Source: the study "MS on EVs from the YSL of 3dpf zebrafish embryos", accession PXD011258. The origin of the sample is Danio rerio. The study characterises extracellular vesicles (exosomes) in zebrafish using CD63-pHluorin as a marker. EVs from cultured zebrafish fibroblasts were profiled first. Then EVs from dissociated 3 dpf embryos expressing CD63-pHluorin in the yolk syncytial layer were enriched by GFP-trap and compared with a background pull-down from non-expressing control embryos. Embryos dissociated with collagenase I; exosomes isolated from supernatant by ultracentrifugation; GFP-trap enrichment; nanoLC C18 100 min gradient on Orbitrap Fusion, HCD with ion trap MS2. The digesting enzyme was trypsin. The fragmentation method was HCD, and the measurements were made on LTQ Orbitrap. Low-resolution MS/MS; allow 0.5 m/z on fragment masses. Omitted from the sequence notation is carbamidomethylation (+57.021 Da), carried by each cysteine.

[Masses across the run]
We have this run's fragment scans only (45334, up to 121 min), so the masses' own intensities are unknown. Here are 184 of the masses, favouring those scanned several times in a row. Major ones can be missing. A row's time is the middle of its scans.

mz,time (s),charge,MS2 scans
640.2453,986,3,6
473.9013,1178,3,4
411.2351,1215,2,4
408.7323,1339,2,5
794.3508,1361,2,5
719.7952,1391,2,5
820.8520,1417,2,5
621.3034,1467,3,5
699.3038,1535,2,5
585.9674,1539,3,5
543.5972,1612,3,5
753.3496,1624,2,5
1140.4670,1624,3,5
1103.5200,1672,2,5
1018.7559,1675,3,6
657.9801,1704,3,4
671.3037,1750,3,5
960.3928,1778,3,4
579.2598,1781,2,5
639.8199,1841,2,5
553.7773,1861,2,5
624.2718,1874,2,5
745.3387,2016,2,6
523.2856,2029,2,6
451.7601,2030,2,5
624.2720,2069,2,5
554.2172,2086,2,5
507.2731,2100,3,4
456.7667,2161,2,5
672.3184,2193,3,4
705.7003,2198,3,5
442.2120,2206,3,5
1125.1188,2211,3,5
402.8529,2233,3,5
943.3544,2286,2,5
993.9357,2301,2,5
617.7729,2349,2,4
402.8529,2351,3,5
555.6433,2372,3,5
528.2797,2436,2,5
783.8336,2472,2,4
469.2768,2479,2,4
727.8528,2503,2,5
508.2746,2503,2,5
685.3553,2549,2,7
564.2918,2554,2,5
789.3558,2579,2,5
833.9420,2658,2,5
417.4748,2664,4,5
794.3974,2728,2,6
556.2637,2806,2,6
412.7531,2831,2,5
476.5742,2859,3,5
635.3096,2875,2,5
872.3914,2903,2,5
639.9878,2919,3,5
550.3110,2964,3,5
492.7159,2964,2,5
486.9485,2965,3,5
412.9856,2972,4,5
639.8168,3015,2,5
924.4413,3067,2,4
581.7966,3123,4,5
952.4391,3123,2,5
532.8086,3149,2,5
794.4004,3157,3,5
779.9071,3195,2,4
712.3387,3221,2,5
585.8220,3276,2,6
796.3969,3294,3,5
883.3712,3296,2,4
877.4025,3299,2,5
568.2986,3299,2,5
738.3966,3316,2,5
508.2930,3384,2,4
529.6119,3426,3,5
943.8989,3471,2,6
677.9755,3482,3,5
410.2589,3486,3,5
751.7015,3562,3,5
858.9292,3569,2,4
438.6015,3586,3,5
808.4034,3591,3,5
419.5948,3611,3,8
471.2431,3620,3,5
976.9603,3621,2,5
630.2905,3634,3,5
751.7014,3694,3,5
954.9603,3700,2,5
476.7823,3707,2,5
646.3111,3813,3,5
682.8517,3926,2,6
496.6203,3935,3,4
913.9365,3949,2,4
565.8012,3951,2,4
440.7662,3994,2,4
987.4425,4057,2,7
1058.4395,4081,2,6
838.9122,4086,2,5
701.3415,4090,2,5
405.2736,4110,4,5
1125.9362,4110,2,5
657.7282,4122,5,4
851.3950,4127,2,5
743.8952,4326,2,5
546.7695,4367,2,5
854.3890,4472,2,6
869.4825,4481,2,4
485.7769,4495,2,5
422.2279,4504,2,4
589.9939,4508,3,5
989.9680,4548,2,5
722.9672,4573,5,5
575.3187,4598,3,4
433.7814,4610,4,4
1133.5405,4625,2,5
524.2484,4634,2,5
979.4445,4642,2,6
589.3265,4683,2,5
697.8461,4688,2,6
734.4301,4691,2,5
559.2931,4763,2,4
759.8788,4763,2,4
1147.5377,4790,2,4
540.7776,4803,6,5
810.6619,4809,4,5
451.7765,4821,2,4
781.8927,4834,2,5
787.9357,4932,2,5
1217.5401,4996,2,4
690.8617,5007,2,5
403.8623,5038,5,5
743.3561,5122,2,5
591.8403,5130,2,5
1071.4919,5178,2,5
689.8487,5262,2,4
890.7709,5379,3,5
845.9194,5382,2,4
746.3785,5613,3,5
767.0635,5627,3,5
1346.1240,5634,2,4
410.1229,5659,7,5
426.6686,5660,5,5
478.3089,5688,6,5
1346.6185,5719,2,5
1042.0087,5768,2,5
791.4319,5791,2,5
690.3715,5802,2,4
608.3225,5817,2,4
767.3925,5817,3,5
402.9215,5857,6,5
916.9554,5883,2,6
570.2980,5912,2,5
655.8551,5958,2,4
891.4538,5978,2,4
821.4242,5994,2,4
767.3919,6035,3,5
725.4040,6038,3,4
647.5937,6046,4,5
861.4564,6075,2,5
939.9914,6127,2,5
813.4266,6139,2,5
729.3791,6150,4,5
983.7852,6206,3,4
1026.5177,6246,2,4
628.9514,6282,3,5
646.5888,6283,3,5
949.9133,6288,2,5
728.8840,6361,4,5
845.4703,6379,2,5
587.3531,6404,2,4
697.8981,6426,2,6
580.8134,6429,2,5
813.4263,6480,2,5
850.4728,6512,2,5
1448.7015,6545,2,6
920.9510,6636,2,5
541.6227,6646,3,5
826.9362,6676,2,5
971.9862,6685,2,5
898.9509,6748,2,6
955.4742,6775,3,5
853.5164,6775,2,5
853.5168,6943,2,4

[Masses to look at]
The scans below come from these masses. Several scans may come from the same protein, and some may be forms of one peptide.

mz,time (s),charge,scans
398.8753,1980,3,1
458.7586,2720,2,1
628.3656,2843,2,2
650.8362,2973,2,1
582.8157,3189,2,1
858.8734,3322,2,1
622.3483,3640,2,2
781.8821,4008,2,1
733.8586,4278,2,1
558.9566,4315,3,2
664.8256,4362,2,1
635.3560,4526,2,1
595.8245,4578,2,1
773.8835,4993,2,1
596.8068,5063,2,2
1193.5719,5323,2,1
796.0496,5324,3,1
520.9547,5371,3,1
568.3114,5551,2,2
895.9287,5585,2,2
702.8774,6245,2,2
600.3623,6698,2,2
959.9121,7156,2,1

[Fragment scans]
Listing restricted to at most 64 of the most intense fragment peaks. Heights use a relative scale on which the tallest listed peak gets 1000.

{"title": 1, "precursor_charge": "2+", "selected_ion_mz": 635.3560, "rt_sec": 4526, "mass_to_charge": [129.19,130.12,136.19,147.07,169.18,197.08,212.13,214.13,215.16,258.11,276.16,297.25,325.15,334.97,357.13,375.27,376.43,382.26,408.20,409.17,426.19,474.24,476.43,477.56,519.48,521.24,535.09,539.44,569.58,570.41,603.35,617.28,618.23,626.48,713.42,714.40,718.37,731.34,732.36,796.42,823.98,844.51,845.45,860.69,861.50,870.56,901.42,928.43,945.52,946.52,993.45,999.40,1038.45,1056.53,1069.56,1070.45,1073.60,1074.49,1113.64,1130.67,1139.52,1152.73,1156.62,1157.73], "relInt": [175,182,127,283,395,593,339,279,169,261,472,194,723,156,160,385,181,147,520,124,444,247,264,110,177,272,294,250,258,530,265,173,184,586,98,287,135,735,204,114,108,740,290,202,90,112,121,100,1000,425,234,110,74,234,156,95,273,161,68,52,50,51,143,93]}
Proposed peptide: (+26.02)-LGQTLQEVVEK
Confidence: 0.90
Protein: Apolipoprotein Bb, tandem duplicate 1 isoform X1 (apobb.1, A0A8M2B7H0)
Identified fragments: y1-H2O 129.19 | y1-NH3 130.12 | y1 147.07 | a2 169.18 | b2 197.08 | y2-H2O 258.11 | y2 276.16 | a3 297.25 | b3 325.15 | y3 375.27 | b4-H2O 408.20 | b4 426.19 | y4 474.24 | b5-H2O 521.24 | b5 539.44 | y5 603.35 | precursor-H2O^2 626.48 | y6-H2O 713.42 | y6-NH3 714.40 | y6 731.34 | y6+i 732.36 | b7 796.42 | y7 844.51 | y7+i 845.45 | y8 945.52 | y8+i 946.52 | y9-NH3 1056.53 | y9 1073.60 | y9+i 1074.49 | y10-NH3 1113.64 | y10 1130.67

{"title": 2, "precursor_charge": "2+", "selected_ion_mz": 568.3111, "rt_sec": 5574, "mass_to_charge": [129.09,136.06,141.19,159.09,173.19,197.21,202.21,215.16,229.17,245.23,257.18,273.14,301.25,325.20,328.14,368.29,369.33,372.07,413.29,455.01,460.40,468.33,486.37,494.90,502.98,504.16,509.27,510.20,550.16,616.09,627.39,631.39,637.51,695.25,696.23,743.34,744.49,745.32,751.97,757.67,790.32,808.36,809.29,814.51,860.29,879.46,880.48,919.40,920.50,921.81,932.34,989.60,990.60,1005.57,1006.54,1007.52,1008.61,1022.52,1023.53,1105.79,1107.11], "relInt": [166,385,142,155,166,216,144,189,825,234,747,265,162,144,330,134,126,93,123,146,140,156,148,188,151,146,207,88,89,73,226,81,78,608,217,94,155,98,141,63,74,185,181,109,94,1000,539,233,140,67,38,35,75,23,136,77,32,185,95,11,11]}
Proposed peptide: not identified

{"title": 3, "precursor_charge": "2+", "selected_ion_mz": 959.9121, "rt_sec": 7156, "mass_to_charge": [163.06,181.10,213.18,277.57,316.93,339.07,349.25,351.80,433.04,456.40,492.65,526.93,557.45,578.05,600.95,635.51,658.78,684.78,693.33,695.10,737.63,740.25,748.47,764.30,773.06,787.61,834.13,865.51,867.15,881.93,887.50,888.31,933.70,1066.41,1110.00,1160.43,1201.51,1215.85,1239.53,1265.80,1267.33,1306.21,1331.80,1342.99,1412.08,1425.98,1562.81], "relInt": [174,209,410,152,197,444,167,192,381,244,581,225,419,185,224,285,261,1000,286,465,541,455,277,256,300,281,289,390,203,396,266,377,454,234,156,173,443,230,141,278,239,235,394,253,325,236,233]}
Proposed peptide: not identified

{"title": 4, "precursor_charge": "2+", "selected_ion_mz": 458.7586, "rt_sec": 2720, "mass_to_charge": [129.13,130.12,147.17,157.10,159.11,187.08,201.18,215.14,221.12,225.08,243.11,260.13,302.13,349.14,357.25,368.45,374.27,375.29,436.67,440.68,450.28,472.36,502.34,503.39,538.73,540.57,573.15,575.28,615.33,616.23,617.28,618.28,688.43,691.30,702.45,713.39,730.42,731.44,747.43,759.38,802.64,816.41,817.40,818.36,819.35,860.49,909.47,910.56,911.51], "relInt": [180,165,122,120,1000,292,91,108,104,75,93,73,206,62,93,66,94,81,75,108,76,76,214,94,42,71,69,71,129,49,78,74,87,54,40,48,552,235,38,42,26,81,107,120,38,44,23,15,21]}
Proposed peptide: SVDLGANIK
Confidence: 0.99
Protein: Sortilin (sort1b, A5PMG8)
Identified fragments: y1-H2O 129.13 | y1 147.17 | a2 159.11 | b2 187.08 | y2 260.13 | b3 302.13 | y3-NH3 357.25 | y3 374.27 | b5 472.36 | y5 502.34 | y5+i 503.39 | y6 615.33 | y6+i 616.23 | y7-NH3 713.39 | y7 730.42 | y7+i 731.44

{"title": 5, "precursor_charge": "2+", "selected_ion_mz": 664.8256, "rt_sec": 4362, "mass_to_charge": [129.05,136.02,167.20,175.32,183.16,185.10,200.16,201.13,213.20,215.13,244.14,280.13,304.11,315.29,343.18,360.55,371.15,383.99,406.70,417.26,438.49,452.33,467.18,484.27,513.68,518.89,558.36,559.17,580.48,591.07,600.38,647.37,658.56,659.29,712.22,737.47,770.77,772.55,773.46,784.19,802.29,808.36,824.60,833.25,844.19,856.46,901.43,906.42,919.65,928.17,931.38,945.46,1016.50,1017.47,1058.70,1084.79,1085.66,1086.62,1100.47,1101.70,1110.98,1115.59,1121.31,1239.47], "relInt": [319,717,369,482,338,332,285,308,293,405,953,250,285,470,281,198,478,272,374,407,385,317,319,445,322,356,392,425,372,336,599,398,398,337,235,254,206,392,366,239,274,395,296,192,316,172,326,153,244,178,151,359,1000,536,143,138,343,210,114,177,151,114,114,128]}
Proposed peptide: (+42.01)-AAQDELNQLER
Confidence: 0.90
Protein: Ecm29 proteasome adaptor and scaffold (ecpas, B8A5L1)
Identified fragments: b2-H2O 167.20 | y1 175.32 | b2 185.10 | y2 304.11 | y3 417.26 | y5 659.29 | y6 772.55 | b7 784.19 | y7 901.43 | y8 1016.50 | y8+i 1017.47

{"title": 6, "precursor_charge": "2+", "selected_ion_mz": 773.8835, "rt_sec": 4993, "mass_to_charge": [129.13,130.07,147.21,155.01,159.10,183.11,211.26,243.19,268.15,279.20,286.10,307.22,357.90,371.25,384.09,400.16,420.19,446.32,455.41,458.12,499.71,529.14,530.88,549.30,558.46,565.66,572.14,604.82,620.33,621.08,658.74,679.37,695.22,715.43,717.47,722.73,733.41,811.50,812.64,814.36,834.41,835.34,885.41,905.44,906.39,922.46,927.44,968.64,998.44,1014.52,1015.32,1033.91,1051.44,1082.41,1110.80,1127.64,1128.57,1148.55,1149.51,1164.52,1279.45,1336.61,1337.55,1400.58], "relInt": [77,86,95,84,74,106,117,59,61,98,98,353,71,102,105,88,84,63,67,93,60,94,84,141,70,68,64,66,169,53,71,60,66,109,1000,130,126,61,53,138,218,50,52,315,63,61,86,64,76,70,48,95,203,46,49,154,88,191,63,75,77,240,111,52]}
Proposed peptide: LPGMNEATLAEICK
Confidence: 0.99
Protein: Apolipoprotein Bb, tandem duplicate 1 isoform X1 (apobb.1, A0A8M2B7H0)
Identified fragments: y1-H2O 129.13 | y1-NH3 130.07 | y1 147.21 | a2 183.11 | b2 211.26 | b3 268.15 | y2 307.22 | a4 371.25 | y3 420.19 | y4 549.30 | y5 620.33 | b7-H2O 695.22 | y6-H2O 715.43 | y13^2 717.47 | y6 733.41 | b8 814.36 | y7 834.41 | y7+i 835.34 | y8 905.44 | y8+i 906.39 | b9 927.44 | b10 998.44 | b11 1127.64 | b11+i 1128.57 | y10 1148.55 | y10+i 1149.51 | y12 1336.61 | y12+i 1337.55 | b13 1400.58

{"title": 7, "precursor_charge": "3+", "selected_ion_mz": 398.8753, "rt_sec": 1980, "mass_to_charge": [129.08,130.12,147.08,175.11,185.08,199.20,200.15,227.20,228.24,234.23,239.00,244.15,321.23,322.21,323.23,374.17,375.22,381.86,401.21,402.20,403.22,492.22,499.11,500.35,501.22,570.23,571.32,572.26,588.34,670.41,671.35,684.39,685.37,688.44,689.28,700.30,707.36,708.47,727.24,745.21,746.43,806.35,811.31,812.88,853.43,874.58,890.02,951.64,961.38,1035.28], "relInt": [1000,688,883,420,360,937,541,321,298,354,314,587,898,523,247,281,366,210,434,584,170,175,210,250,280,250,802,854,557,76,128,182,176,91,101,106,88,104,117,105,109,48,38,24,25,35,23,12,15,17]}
Proposed peptide: QDVLDRFSSK
Confidence: 0.98
Protein: Nesprin-1 (syne1b, A0A8M6Z1N5)
Identified fragments: y1-H2O 129.08 | y1 147.08 | y2 234.23 | b2 244.15 | y3 321.23 | b5 571.32 | b7 874.58 | y8 951.64 | b8 961.38

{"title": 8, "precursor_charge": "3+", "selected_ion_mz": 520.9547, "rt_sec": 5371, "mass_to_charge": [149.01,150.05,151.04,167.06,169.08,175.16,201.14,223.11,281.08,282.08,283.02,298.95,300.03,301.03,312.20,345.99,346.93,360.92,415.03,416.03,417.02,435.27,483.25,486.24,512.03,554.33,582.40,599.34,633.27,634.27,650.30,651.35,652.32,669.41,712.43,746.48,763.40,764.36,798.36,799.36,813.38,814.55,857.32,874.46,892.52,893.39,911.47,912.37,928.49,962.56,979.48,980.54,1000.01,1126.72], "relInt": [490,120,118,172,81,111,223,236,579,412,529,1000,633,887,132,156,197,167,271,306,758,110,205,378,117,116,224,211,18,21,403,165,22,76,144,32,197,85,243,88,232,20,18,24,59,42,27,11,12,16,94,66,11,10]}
Proposed peptide: RATPGVSELSQLFR
Confidence: 0.99
Protein: Apolipoprotein Bb, tandem duplicate 1 isoform X1 (apobb.1, A0A8M2B7H0)
Identified fragments: y1 175.16 | a3 301.03 | b3-NH3 312.20 | y3 435.27 | b5 483.25 | a6 554.33 | b6 582.40 | y5 650.30 | b7 669.41 | y6-NH3 746.48 | y6 763.40 | y6+i 764.36 | b8 798.36 | b8+i 799.36 | y7-H2O 874.46 | y7 892.52 | y7+i 893.39 | b9 911.47 | b9+i 912.37 | y8 979.48

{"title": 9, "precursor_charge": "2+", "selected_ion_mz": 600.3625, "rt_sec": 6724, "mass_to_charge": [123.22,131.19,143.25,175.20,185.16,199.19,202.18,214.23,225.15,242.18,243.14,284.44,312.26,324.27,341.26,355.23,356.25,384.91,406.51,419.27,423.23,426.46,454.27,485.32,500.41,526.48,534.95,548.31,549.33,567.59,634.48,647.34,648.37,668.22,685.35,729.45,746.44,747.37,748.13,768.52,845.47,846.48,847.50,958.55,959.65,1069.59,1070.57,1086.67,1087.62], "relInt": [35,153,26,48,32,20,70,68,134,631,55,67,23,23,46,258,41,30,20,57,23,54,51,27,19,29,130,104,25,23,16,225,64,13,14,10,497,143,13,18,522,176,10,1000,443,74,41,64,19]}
Proposed peptide: IQLVVVEMLR
Confidence: 0.99
Protein: Apolipoprotein Bb, tandem duplicate 1 isoform X1 (apobb.1, A0A8M2B7H0)
Identified fragments: y1 175.20 | a2 214.23 | b2-NH3 225.15 | b2 242.18 | y5^2 324.27 | b3 355.23 | b3+i 356.25 | y3 419.27 | y7^2 423.23 | a4 426.46 | b4 454.27 | y9-H2O^2 534.95 | y4 548.31 | y4+i 549.33 | b6-H2O 634.48 | y5 647.34 | y5+i 648.37 | y6-NH3 729.45 | y6 746.44 | y6+i 747.37 | y7 845.47 | y7+i 846.48 | y8 958.55 | y8+i 959.65 | y9-NH3 1069.59 | y9-NH3+i 1070.57 | y9 1086.67 | y9+i 1087.62

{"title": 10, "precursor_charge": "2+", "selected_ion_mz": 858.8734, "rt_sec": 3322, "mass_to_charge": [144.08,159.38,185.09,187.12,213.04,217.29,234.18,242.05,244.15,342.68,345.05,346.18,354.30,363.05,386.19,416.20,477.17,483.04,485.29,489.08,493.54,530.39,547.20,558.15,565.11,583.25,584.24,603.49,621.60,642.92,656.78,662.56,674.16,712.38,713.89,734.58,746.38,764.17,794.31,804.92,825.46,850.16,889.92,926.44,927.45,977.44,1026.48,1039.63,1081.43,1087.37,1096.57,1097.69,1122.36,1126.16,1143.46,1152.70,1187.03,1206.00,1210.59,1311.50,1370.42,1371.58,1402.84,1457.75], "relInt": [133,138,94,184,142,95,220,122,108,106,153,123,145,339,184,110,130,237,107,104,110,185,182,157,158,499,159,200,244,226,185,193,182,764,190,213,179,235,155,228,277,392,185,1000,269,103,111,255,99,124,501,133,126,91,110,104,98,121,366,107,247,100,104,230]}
Proposed peptide: GSDSCNGLTLEGYESK
Confidence: 0.99
Protein: Sortilin (sort1b, A5PMG8)
Identified fragments: y2 234.18 | b3-H2O 242.05 | y3 363.05 | b5-H2O 489.08 | y5 583.25 | y5+i 584.24 | y6 712.38 | y7 825.46 | precursor-H2O^2 850.16 | y8 926.44 | y8+i 927.45 | a10 977.44 | y9 1039.63 | y10 1096.57 | y10+i 1097.69 | y11 1210.59 | y13 1457.75

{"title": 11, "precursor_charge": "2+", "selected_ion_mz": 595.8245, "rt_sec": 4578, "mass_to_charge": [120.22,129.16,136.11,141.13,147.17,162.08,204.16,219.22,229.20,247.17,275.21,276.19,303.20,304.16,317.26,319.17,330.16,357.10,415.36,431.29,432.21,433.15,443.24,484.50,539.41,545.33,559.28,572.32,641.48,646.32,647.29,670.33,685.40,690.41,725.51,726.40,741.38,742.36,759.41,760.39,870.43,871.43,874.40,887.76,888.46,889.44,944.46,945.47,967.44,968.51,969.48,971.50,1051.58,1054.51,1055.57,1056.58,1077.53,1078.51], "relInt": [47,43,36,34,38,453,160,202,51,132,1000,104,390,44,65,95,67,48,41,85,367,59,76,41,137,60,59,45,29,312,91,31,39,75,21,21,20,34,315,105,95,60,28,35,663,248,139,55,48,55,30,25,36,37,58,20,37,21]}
Proposed peptide: (+26.02)-IYEISQNIGK
Confidence: 0.65
Other candidates: something else (confidence 0.35)
Protein: Apolipoprotein Bb, tandem duplicate 1 isoform X1 (apobb.1, A0A8M2B7H0), if the peptide is right
Identified fragments: y1-H2O 129.16 | imm(Y) 136.11 | y1 147.17 | y2 204.16 | a2 275.21 | b2 303.20 | y3 317.26 | y4 431.29 | b3 432.21 | b3+i 433.15 | b4 545.33 | y5 559.28 | y6 646.32 | y6+i 647.29 | y7-H2O 741.38 | y7 759.41 | y8-H2O 870.43 | b7 874.40 | y8 888.46 | y8+i 889.44 | y9 1051.58

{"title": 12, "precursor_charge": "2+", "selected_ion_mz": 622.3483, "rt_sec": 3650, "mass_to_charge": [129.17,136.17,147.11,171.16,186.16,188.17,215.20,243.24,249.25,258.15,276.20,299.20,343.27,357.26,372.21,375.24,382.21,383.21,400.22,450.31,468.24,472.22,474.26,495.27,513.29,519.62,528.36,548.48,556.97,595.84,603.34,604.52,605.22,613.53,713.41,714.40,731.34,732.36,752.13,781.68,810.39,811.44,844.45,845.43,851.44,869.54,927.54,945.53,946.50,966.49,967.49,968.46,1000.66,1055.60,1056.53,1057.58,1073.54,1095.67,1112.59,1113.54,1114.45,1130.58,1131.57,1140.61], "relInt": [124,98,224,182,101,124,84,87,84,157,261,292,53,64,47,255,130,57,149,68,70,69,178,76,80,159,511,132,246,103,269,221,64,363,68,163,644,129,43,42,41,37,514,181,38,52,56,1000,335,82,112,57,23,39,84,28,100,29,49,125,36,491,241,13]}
Relative to scan 1, the neutral mass is about 26.02 Da lighter. Shared peaks include that scan's y3, y4, y5, y6, y7, y8, y9 and y10. Moved by the same mass: scan 1's b2 to 171.16, b3 to 299.20, b4 to 400.22, b5 to 513.29.
Proposed peptide: LGQTLQEVVEK
Confidence: 0.99
Protein: Apolipoprotein Bb, tandem duplicate 1 isoform X1 (apobb.1, A0A8M2B7H0)
Identified fragments: y1-H2O 129.17 | y1 147.11 | b2 171.16 | y2-H2O 258.15 | y2 276.20 | b3 299.20 | y3-H2O 357.26 | a4 372.21 | y3 375.24 | b4-H2O 382.21 | b4 400.22 | y4 474.26 | b5-H2O 495.27 | b5 513.29 | y9-H2O^2 528.36 | y10-H2O^2 556.97 | y5 603.34 | precursor-H2O^2 613.53 | y6-H2O 713.41 | y6-NH3 714.40 | y6 731.34 | y6+i 732.36 | y7 844.45 | y7+i 845.43 | b8-H2O 851.44 | b8 869.54 | y8-H2O 927.54 | y8 945.53 | y8+i 946.50 | y9-H2O 1055.60 | y9-NH3 1056.53 | y9-NH3+i 1057.58 | y9 1073.54 | y10-H2O 1112.59 | y10-NH3 1113.54 | y10-NH3+i 1114.45 | y10 1130.58 | y10+i 1131.57

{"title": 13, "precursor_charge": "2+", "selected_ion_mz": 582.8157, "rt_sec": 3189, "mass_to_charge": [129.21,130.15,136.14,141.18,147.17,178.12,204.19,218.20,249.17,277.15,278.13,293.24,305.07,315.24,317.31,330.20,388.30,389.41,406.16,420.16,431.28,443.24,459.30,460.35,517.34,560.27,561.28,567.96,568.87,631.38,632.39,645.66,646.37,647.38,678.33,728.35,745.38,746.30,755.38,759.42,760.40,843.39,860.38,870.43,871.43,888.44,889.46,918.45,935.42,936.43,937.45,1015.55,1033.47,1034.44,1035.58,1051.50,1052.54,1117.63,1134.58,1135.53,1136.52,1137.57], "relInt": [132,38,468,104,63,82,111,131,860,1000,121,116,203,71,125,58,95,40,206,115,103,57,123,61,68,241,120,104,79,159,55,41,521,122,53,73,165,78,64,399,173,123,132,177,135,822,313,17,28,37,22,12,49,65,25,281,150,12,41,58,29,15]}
Proposed peptide: IYEISQNIGK
Confidence: 0.99
Protein: Apolipoprotein Bb, tandem duplicate 1 isoform X1 (apobb.1, A0A8M2B7H0)
Identified fragments: imm(Y) 136.14 | y1 147.17 | y2 204.19 | a2 249.17 | b2 277.15 | y3 317.31 | b3-H2O 388.30 | b3 406.16 | y4 431.28 | y9-H2O^2 517.34 | y6 646.37 | y6+i 647.38 | y7 759.42 | y7+i 760.40 | y8-H2O 870.43 | y8 888.44 | y8+i 889.46 | y9-H2O 1033.47 | y9-NH3 1034.44 | y9-NH3+i 1035.58 | y9 1051.50 | y9+i 1052.54

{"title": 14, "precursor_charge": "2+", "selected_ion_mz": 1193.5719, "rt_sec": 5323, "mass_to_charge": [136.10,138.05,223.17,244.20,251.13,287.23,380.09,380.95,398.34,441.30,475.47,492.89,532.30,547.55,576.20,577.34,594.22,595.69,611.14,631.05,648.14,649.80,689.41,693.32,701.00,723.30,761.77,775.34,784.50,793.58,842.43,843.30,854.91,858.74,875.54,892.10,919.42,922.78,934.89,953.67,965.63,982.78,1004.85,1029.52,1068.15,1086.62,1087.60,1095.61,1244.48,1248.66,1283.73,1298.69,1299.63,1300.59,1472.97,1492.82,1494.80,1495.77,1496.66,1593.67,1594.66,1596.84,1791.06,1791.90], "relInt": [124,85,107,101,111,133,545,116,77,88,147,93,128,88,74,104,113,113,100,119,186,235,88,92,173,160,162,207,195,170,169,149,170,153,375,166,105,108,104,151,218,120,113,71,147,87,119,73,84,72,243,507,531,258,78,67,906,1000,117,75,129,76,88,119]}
Proposed peptide: TYNTNAQVPDSAGTATAFLCGVK
Confidence: 0.90
Protein: Alkaline phosphatase (alpl, F1Q5B5)
Identified fragments: imm(Y) 136.10 | b5-NH3 577.34 | b5 594.22 | b6-NH3 648.14 | y6 723.30 | b7-H2O 775.34 | b7 793.58 | b8-NH3 875.54 | y20^2 1004.85 | b10-H2O 1086.62 | b10-NH3 1087.60 | b12-H2O 1244.48 | y15 1494.80 | y15+i 1495.77 | y16 1593.67

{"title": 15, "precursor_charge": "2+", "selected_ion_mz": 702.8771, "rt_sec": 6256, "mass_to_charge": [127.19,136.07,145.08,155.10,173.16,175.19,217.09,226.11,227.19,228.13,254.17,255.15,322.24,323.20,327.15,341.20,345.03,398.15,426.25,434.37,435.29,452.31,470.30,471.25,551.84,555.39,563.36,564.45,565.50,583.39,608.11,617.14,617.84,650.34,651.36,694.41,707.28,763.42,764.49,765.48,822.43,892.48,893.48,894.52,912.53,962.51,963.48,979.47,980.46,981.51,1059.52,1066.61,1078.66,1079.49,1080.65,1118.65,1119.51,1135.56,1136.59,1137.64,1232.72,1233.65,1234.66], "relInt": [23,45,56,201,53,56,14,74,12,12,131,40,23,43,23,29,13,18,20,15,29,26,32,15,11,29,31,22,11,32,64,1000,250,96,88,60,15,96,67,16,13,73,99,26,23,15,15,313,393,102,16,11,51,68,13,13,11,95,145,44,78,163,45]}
Against scan 8, the neutral mass is about 156.10 Da lighter. Recurring here: that scan's y1, y3, y5, y6, y7 and y8. Moved by the same mass: scan 8's b5 to 327.15 (b4 here), b6 to 426.25 (b5 here).
Proposed peptide: ATPGVSELSQLFR
Confidence: 0.99
Protein: Apolipoprotein Bb, tandem duplicate 1 isoform X1 (apobb.1, A0A8M2B7H0)
Identified fragments: a2 145.08 | b2-H2O 155.10 | b2 173.16 | y1 175.19 | y2 322.24 | b4 327.15 | b5 426.25 | y3 435.29 | y4 563.36 | y11^2 617.14 | y5 650.34 | y6 763.42 | y7 892.48 | y8 979.47 | y9 1078.66 | y10 1135.56 | y11 1232.72

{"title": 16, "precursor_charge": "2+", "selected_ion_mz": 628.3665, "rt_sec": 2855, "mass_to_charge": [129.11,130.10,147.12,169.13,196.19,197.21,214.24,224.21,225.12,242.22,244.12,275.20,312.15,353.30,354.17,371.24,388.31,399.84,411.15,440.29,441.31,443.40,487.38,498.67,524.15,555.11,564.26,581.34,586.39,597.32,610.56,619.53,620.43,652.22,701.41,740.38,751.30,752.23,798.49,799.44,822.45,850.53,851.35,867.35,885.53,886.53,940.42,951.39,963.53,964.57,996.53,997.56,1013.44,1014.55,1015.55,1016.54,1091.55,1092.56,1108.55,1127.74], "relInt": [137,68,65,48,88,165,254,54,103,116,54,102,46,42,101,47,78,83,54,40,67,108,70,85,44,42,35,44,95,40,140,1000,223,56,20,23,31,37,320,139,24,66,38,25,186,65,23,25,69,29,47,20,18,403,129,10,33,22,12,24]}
Proposed peptide: QIESPDVVLKK
Confidence: 0.99
Protein: Apolipoprotein Bb, tandem duplicate 1 isoform X1 (apobb.1, A0A8M2B7H0)
Identified fragments: y1-H2O 129.11 | y1 147.12 | a2 214.24 | b2-H2O 224.21 | b2-NH3 225.12 | b2 242.22 | y2 275.20 | b3-H2O 353.30 | b3-NH3 354.17 | y3 388.31 | y7^2 399.84 | b4-H2O 440.29 | b4-NH3 441.31 | y8^2 443.40 | y4 487.38 | y5 586.39 | precursor-H2O^2 619.53 | b6-H2O 652.22 | y6 701.41 | b7-H2O 751.30 | y7 798.49 | y7+i 799.44 | b8-H2O 850.53 | y8 885.53 | y8+i 886.53 | b9-H2O 963.53 | y9-H2O 996.53 | y9 1014.55 | y9+i 1015.55 | b10-H2O 1091.55 | y10 1127.74

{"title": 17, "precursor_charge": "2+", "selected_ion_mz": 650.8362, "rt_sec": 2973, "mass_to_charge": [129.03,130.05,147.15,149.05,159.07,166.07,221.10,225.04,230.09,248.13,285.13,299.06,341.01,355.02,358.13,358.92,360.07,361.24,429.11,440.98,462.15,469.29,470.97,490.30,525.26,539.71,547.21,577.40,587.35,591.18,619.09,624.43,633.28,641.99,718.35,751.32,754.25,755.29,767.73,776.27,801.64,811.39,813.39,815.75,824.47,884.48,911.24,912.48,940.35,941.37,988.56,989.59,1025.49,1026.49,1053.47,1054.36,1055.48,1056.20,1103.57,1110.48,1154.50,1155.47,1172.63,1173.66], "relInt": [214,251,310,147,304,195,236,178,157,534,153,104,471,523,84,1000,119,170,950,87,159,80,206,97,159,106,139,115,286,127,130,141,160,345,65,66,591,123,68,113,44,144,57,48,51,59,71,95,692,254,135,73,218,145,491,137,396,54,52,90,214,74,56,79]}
Proposed peptide: (+42.01)-RNPDTQWITK
Confidence: 0.70
Other candidates: something else (confidence 0.30)
Protein: Ribosomal protein L15 (rpl15, Q6DHS3), if the peptide is right
Identified fragments: y1-H2O 129.03 | y1-NH3 130.05 | y1 147.15 | imm(W) 159.07 | y2-H2O 230.09 | y2 248.13 | a2 285.13 | y3 361.24 | b4 525.26 | y4 547.21 | precursor-H2O^2 641.99 | b6 754.25 | b6+i 755.29 | y6 776.27 | b7 940.35 | b7+i 941.37 | y8 988.56 | y8+i 989.59 | a8 1025.49 | b8 1053.47 | b8+i 1054.36 | b9 1154.50 | b9+i 1155.47

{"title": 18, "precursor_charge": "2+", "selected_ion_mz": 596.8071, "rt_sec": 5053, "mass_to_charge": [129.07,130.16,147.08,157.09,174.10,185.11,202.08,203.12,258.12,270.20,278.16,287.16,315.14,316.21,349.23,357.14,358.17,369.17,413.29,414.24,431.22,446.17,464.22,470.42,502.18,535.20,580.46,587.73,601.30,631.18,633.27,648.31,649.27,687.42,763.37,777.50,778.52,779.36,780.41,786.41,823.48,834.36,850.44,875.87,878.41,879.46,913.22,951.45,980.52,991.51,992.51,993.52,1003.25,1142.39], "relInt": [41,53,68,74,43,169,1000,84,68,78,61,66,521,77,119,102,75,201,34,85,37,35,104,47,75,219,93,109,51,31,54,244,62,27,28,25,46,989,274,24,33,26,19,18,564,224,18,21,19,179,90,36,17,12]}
Proposed peptide: SNLVMIADAMK
Confidence: 0.99
Protein: Apolipoprotein Bb, tandem duplicate 1 isoform X1 (apobb.1, A0A8M2B7H0)
Identified fragments: y1-H2O 129.07 | y1-NH3 130.16 | y1 147.08 | a2 174.10 | b2-NH3 185.11 | b2 202.08 | y2 278.16 | a3 287.16 | b3 315.14 | y3 349.23 | b4 414.24 | y4-H2O 446.17 | y4 464.22 | y5 535.20 | precursor-H2O^2 587.73 | y6 648.31 | y6+i 649.27 | y7 779.36 | y7+i 780.41 | y8 878.41 | y8+i 879.46 | y9 991.51 | y9+i 992.51

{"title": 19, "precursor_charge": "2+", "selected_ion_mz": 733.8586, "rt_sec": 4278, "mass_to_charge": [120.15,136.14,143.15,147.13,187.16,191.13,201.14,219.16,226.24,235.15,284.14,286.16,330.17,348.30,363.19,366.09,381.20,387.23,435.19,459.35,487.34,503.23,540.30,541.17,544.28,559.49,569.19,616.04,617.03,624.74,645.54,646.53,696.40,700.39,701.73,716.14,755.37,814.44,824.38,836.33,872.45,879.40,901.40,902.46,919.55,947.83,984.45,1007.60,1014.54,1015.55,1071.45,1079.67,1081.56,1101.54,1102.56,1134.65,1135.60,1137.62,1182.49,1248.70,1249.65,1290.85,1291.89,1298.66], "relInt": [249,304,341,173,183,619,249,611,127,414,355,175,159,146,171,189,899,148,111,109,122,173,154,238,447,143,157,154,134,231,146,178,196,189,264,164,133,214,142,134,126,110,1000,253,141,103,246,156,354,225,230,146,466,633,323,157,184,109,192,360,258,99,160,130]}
Proposed peptide: SMFSLSNGVYPHK
Confidence: 0.99
Protein: Large ribosomal subunit protein eL6 (rpl6, Q567N5)
Identified fragments: imm(F) 120.15 | imm(Y) 136.14 | y1 147.13 | a2 191.13 | b2-H2O 201.14 | b2 219.16 | y2 284.14 | y3-H2O 363.19 | b3 366.09 | y3 381.20 | b4-H2O 435.19 | y4 544.28 | y11^2 624.74 | y6 700.39 | y7 814.44 | b8 824.38 | y8 901.40 | y8+i 902.46 | y9 1014.54 | y9+i 1015.55 | y10 1101.54 | y10+i 1102.56 | y11 1248.70 | y11+i 1249.65

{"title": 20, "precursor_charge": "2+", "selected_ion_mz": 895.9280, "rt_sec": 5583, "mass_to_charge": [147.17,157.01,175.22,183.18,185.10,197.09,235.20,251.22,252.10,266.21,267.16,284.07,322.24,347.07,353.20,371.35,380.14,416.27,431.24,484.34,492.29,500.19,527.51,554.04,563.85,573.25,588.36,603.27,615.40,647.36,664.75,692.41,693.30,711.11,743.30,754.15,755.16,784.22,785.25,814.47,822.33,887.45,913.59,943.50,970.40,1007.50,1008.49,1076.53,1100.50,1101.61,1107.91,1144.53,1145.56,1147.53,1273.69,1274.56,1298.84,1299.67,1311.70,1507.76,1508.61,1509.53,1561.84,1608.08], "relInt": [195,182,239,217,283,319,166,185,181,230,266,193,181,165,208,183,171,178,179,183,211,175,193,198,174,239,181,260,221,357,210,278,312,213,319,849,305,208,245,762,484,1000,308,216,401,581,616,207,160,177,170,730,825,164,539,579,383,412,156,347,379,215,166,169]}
Proposed peptide: SPVSFEHWEAEVAFR
Confidence: 0.99
Protein: Protein ERGIC-53 precursor (lman1, A0AB13A3S9)
Identified fragments: a2 or y1-H2O 157.01 | y1 175.22 | b2 185.10 | b3-H2O 266.21 | b3-NH3 267.16 | b3 284.07 | y2 322.24 | b4-H2O 353.20 | b4 371.35 | y4 492.29 | b5-H2O 500.19 | y9-H2O^2 563.85 | y5-H2O 603.27 | b6 647.36 | y6 692.41 | y11^2 711.11 | b8 970.40 | y8 1007.50 | y9 1144.53 | y10 1273.69 | b11 1299.67 | y12 1507.76 | y12+i 1508.61

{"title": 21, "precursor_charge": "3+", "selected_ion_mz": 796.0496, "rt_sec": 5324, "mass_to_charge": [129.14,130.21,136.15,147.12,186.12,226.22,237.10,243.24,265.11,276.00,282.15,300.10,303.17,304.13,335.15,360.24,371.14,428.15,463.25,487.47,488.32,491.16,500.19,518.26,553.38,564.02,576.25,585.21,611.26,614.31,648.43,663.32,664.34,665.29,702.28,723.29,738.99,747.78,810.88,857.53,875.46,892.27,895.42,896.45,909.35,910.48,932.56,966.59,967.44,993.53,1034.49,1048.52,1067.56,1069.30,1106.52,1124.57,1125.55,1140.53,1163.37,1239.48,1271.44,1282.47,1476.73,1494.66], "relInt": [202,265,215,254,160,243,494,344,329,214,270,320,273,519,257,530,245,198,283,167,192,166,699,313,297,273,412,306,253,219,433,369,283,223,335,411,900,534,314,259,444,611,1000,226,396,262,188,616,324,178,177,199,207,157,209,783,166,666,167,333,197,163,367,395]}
Proposed peptide: TYNTNAQVPDSAGTATAFLCGVK
Confidence: 0.99
Protein: Alkaline phosphatase (alpl, F1Q5B5)
Identified fragments: y1-H2O 129.14 | imm(Y) 136.15 | y1 147.12 | a2 237.10 | b2 265.11 | y3 303.17 | y4 463.25 | y5 576.25 | y6 723.29 | y15^2 747.78 | b8 892.27 | y8 895.42 | y8+i 896.45 | y9 966.59 | y9+i 967.44 | y10 1067.56 | y11-H2O 1106.52 | y11 1124.57 | y11+i 1125.55 | y13 1282.47 | y15 1494.66

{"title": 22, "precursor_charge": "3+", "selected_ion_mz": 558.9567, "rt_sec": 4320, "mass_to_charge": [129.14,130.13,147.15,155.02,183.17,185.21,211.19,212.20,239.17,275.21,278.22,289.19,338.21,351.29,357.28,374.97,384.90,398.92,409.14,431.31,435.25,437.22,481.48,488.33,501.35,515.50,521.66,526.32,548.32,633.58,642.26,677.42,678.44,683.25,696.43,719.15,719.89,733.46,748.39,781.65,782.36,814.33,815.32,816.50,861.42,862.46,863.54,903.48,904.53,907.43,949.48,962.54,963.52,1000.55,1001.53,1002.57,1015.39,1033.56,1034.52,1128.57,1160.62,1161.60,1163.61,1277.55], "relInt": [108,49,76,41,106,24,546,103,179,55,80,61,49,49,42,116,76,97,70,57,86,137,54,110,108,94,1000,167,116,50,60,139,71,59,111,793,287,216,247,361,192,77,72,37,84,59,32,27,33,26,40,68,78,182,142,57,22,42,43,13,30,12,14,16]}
Compared with scan 6, the neutral mass is about 128.10 Da heavier. Recurring here: scan 6's b2, b8 and y1. Shifted by that mass: scan 6's y2 to 435.25 (y3 here), y3 to 548.32 (y4 here), y4 to 677.42 (y5 here), y5 to 748.39 (y6 here), y6 to 861.42 (y7 here).
Proposed peptide: LPGMNEATLAEICKK
Confidence: 0.99
Protein: Apolipoprotein Bb, tandem duplicate 1 isoform X1 (apobb.1, A0A8M2B7H0)
Identified fragments: y1-H2O 129.14 | y1 147.15 | a2 183.17 | b2 211.19 | y2 275.21 | b7^2 357.28 | y6^2 374.97 | b8-H2O^2 398.92 | y7^2 431.31 | y3 435.25 | y14^3 521.66 | y4 548.32 | b6 642.26 | y5 677.42 | y5+i 678.44 | y6 748.39 | y14^2 781.65 | b8 814.33 | y7 861.42 | y7+i 862.46 | y8 962.54 | y9 1033.56

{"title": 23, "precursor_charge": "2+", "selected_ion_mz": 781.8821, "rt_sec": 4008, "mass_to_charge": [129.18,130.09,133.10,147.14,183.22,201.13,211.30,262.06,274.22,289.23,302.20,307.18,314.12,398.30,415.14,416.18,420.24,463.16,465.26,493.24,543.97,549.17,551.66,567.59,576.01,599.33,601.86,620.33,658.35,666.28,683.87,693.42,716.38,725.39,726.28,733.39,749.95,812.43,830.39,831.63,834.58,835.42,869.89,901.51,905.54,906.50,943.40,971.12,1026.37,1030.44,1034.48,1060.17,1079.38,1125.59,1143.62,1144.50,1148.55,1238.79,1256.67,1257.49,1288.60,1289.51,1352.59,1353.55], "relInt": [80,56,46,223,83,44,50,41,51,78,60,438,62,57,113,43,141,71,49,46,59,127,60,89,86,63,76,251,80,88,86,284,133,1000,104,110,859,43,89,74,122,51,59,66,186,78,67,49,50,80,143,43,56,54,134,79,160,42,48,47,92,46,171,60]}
Against scan 6, this peptide measures about 16.00 Da heavier. Shared peaks include that scan's y2, y3, y4, y5, y6, y7, y8 and y10. Shifted by that mass, divided by the ion's charge: scan 6's b8 to 830.39, b9 to 943.40, b11 to 1143.62, y12 to 1352.59, y13^2 to 725.39.
Proposed peptide: LPGM(+15.99)NEATLAEICK
Confidence: 0.99
Protein: Apolipoprotein Bb, tandem duplicate 1 isoform X1 (apobb.1, A0A8M2B7H0)
Identified fragments: y1-H2O 129.18 | y1 147.14 | a2 183.22 | b2 211.30 | y2-H2O 289.23 | y2 307.18 | b4 415.14 | b4+i 416.18 | y3 420.24 | y4 549.17 | y5 620.33 | b6 658.35 | y6-NH3 or y13-H2O^2 716.38 | y13^2 725.39 | y6 733.39 | b8-H2O 812.43 | b8 830.39 | y7 834.58 | y7+i 835.42 | y8 905.54 | y8+i 906.50 | b9 943.40 | y9 1034.48 | b11-H2O 1125.59 | b11 1143.62 | b11+i 1144.50 | y10 1148.55 | b12 1256.67 | b12+i 1257.49 | y12 1352.59 | y12+i 1353.55

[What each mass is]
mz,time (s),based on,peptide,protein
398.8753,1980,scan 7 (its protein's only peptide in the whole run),QDVLDRFSSK,syne1b (rests on one peptide)
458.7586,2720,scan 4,SVDLGANIK,sort1b
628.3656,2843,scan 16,QIESPDVVLKK,apobb.1
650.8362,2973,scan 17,(+42.01)-RNPDTQWITK (uncertain),"rpl15, if the peptide is right"
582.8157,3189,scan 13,IYEISQNIGK,apobb.1
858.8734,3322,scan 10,GSDSCNGLTLEGYESK,sort1b
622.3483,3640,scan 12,LGQTLQEVVEK,apobb.1
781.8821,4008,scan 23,LPGM(+15.99)NEATLAEICK,apobb.1
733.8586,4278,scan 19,SMFSLSNGVYPHK,rpl6
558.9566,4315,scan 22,LPGMNEATLAEICKK,apobb.1
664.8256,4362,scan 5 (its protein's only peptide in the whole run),(+42.01)-AAQDELNQLER,ecpas (rests on one peptide)
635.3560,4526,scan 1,(+26.02)-LGQTLQEVVEK,apobb.1
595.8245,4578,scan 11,(+26.02)-IYEISQNIGK (uncertain),"apobb.1, if the peptide is right"
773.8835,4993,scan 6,LPGMNEATLAEICK,apobb.1
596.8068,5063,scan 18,SNLVMIADAMK,apobb.1
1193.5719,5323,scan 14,TYNTNAQVPDSAGTATAFLCGVK,alpl
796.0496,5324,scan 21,TYNTNAQVPDSAGTATAFLCGVK,alpl
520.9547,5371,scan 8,RATPGVSELSQLFR,apobb.1
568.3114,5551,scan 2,unlabelled,-
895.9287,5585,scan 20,SPVSFEHWEAEVAFR,lman1
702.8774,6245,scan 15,ATPGVSELSQLFR,apobb.1
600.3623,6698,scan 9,IQLVVVEMLR,apobb.1
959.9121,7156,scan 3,unlabelled,-

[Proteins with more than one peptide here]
- Scans 1, 6, 8, 9, 12, 13, 15, 16, 18, 22 and 23: 9 peptides of Apolipoprotein Bb, tandem duplicate 1 isoform X1 (apobb.1, A0A8M2B7H0). These scans cover residues 3519-3532, 3561-3585, 3630-3662 and 3711-3720 of its 3739 residues. Scan 11 may belong here too.
- Scans 4 and 10: 2 peptides of Sortilin (sort1b, A5PMG8). These scans cover residues 68-83 and 274-282 of its 828 residues.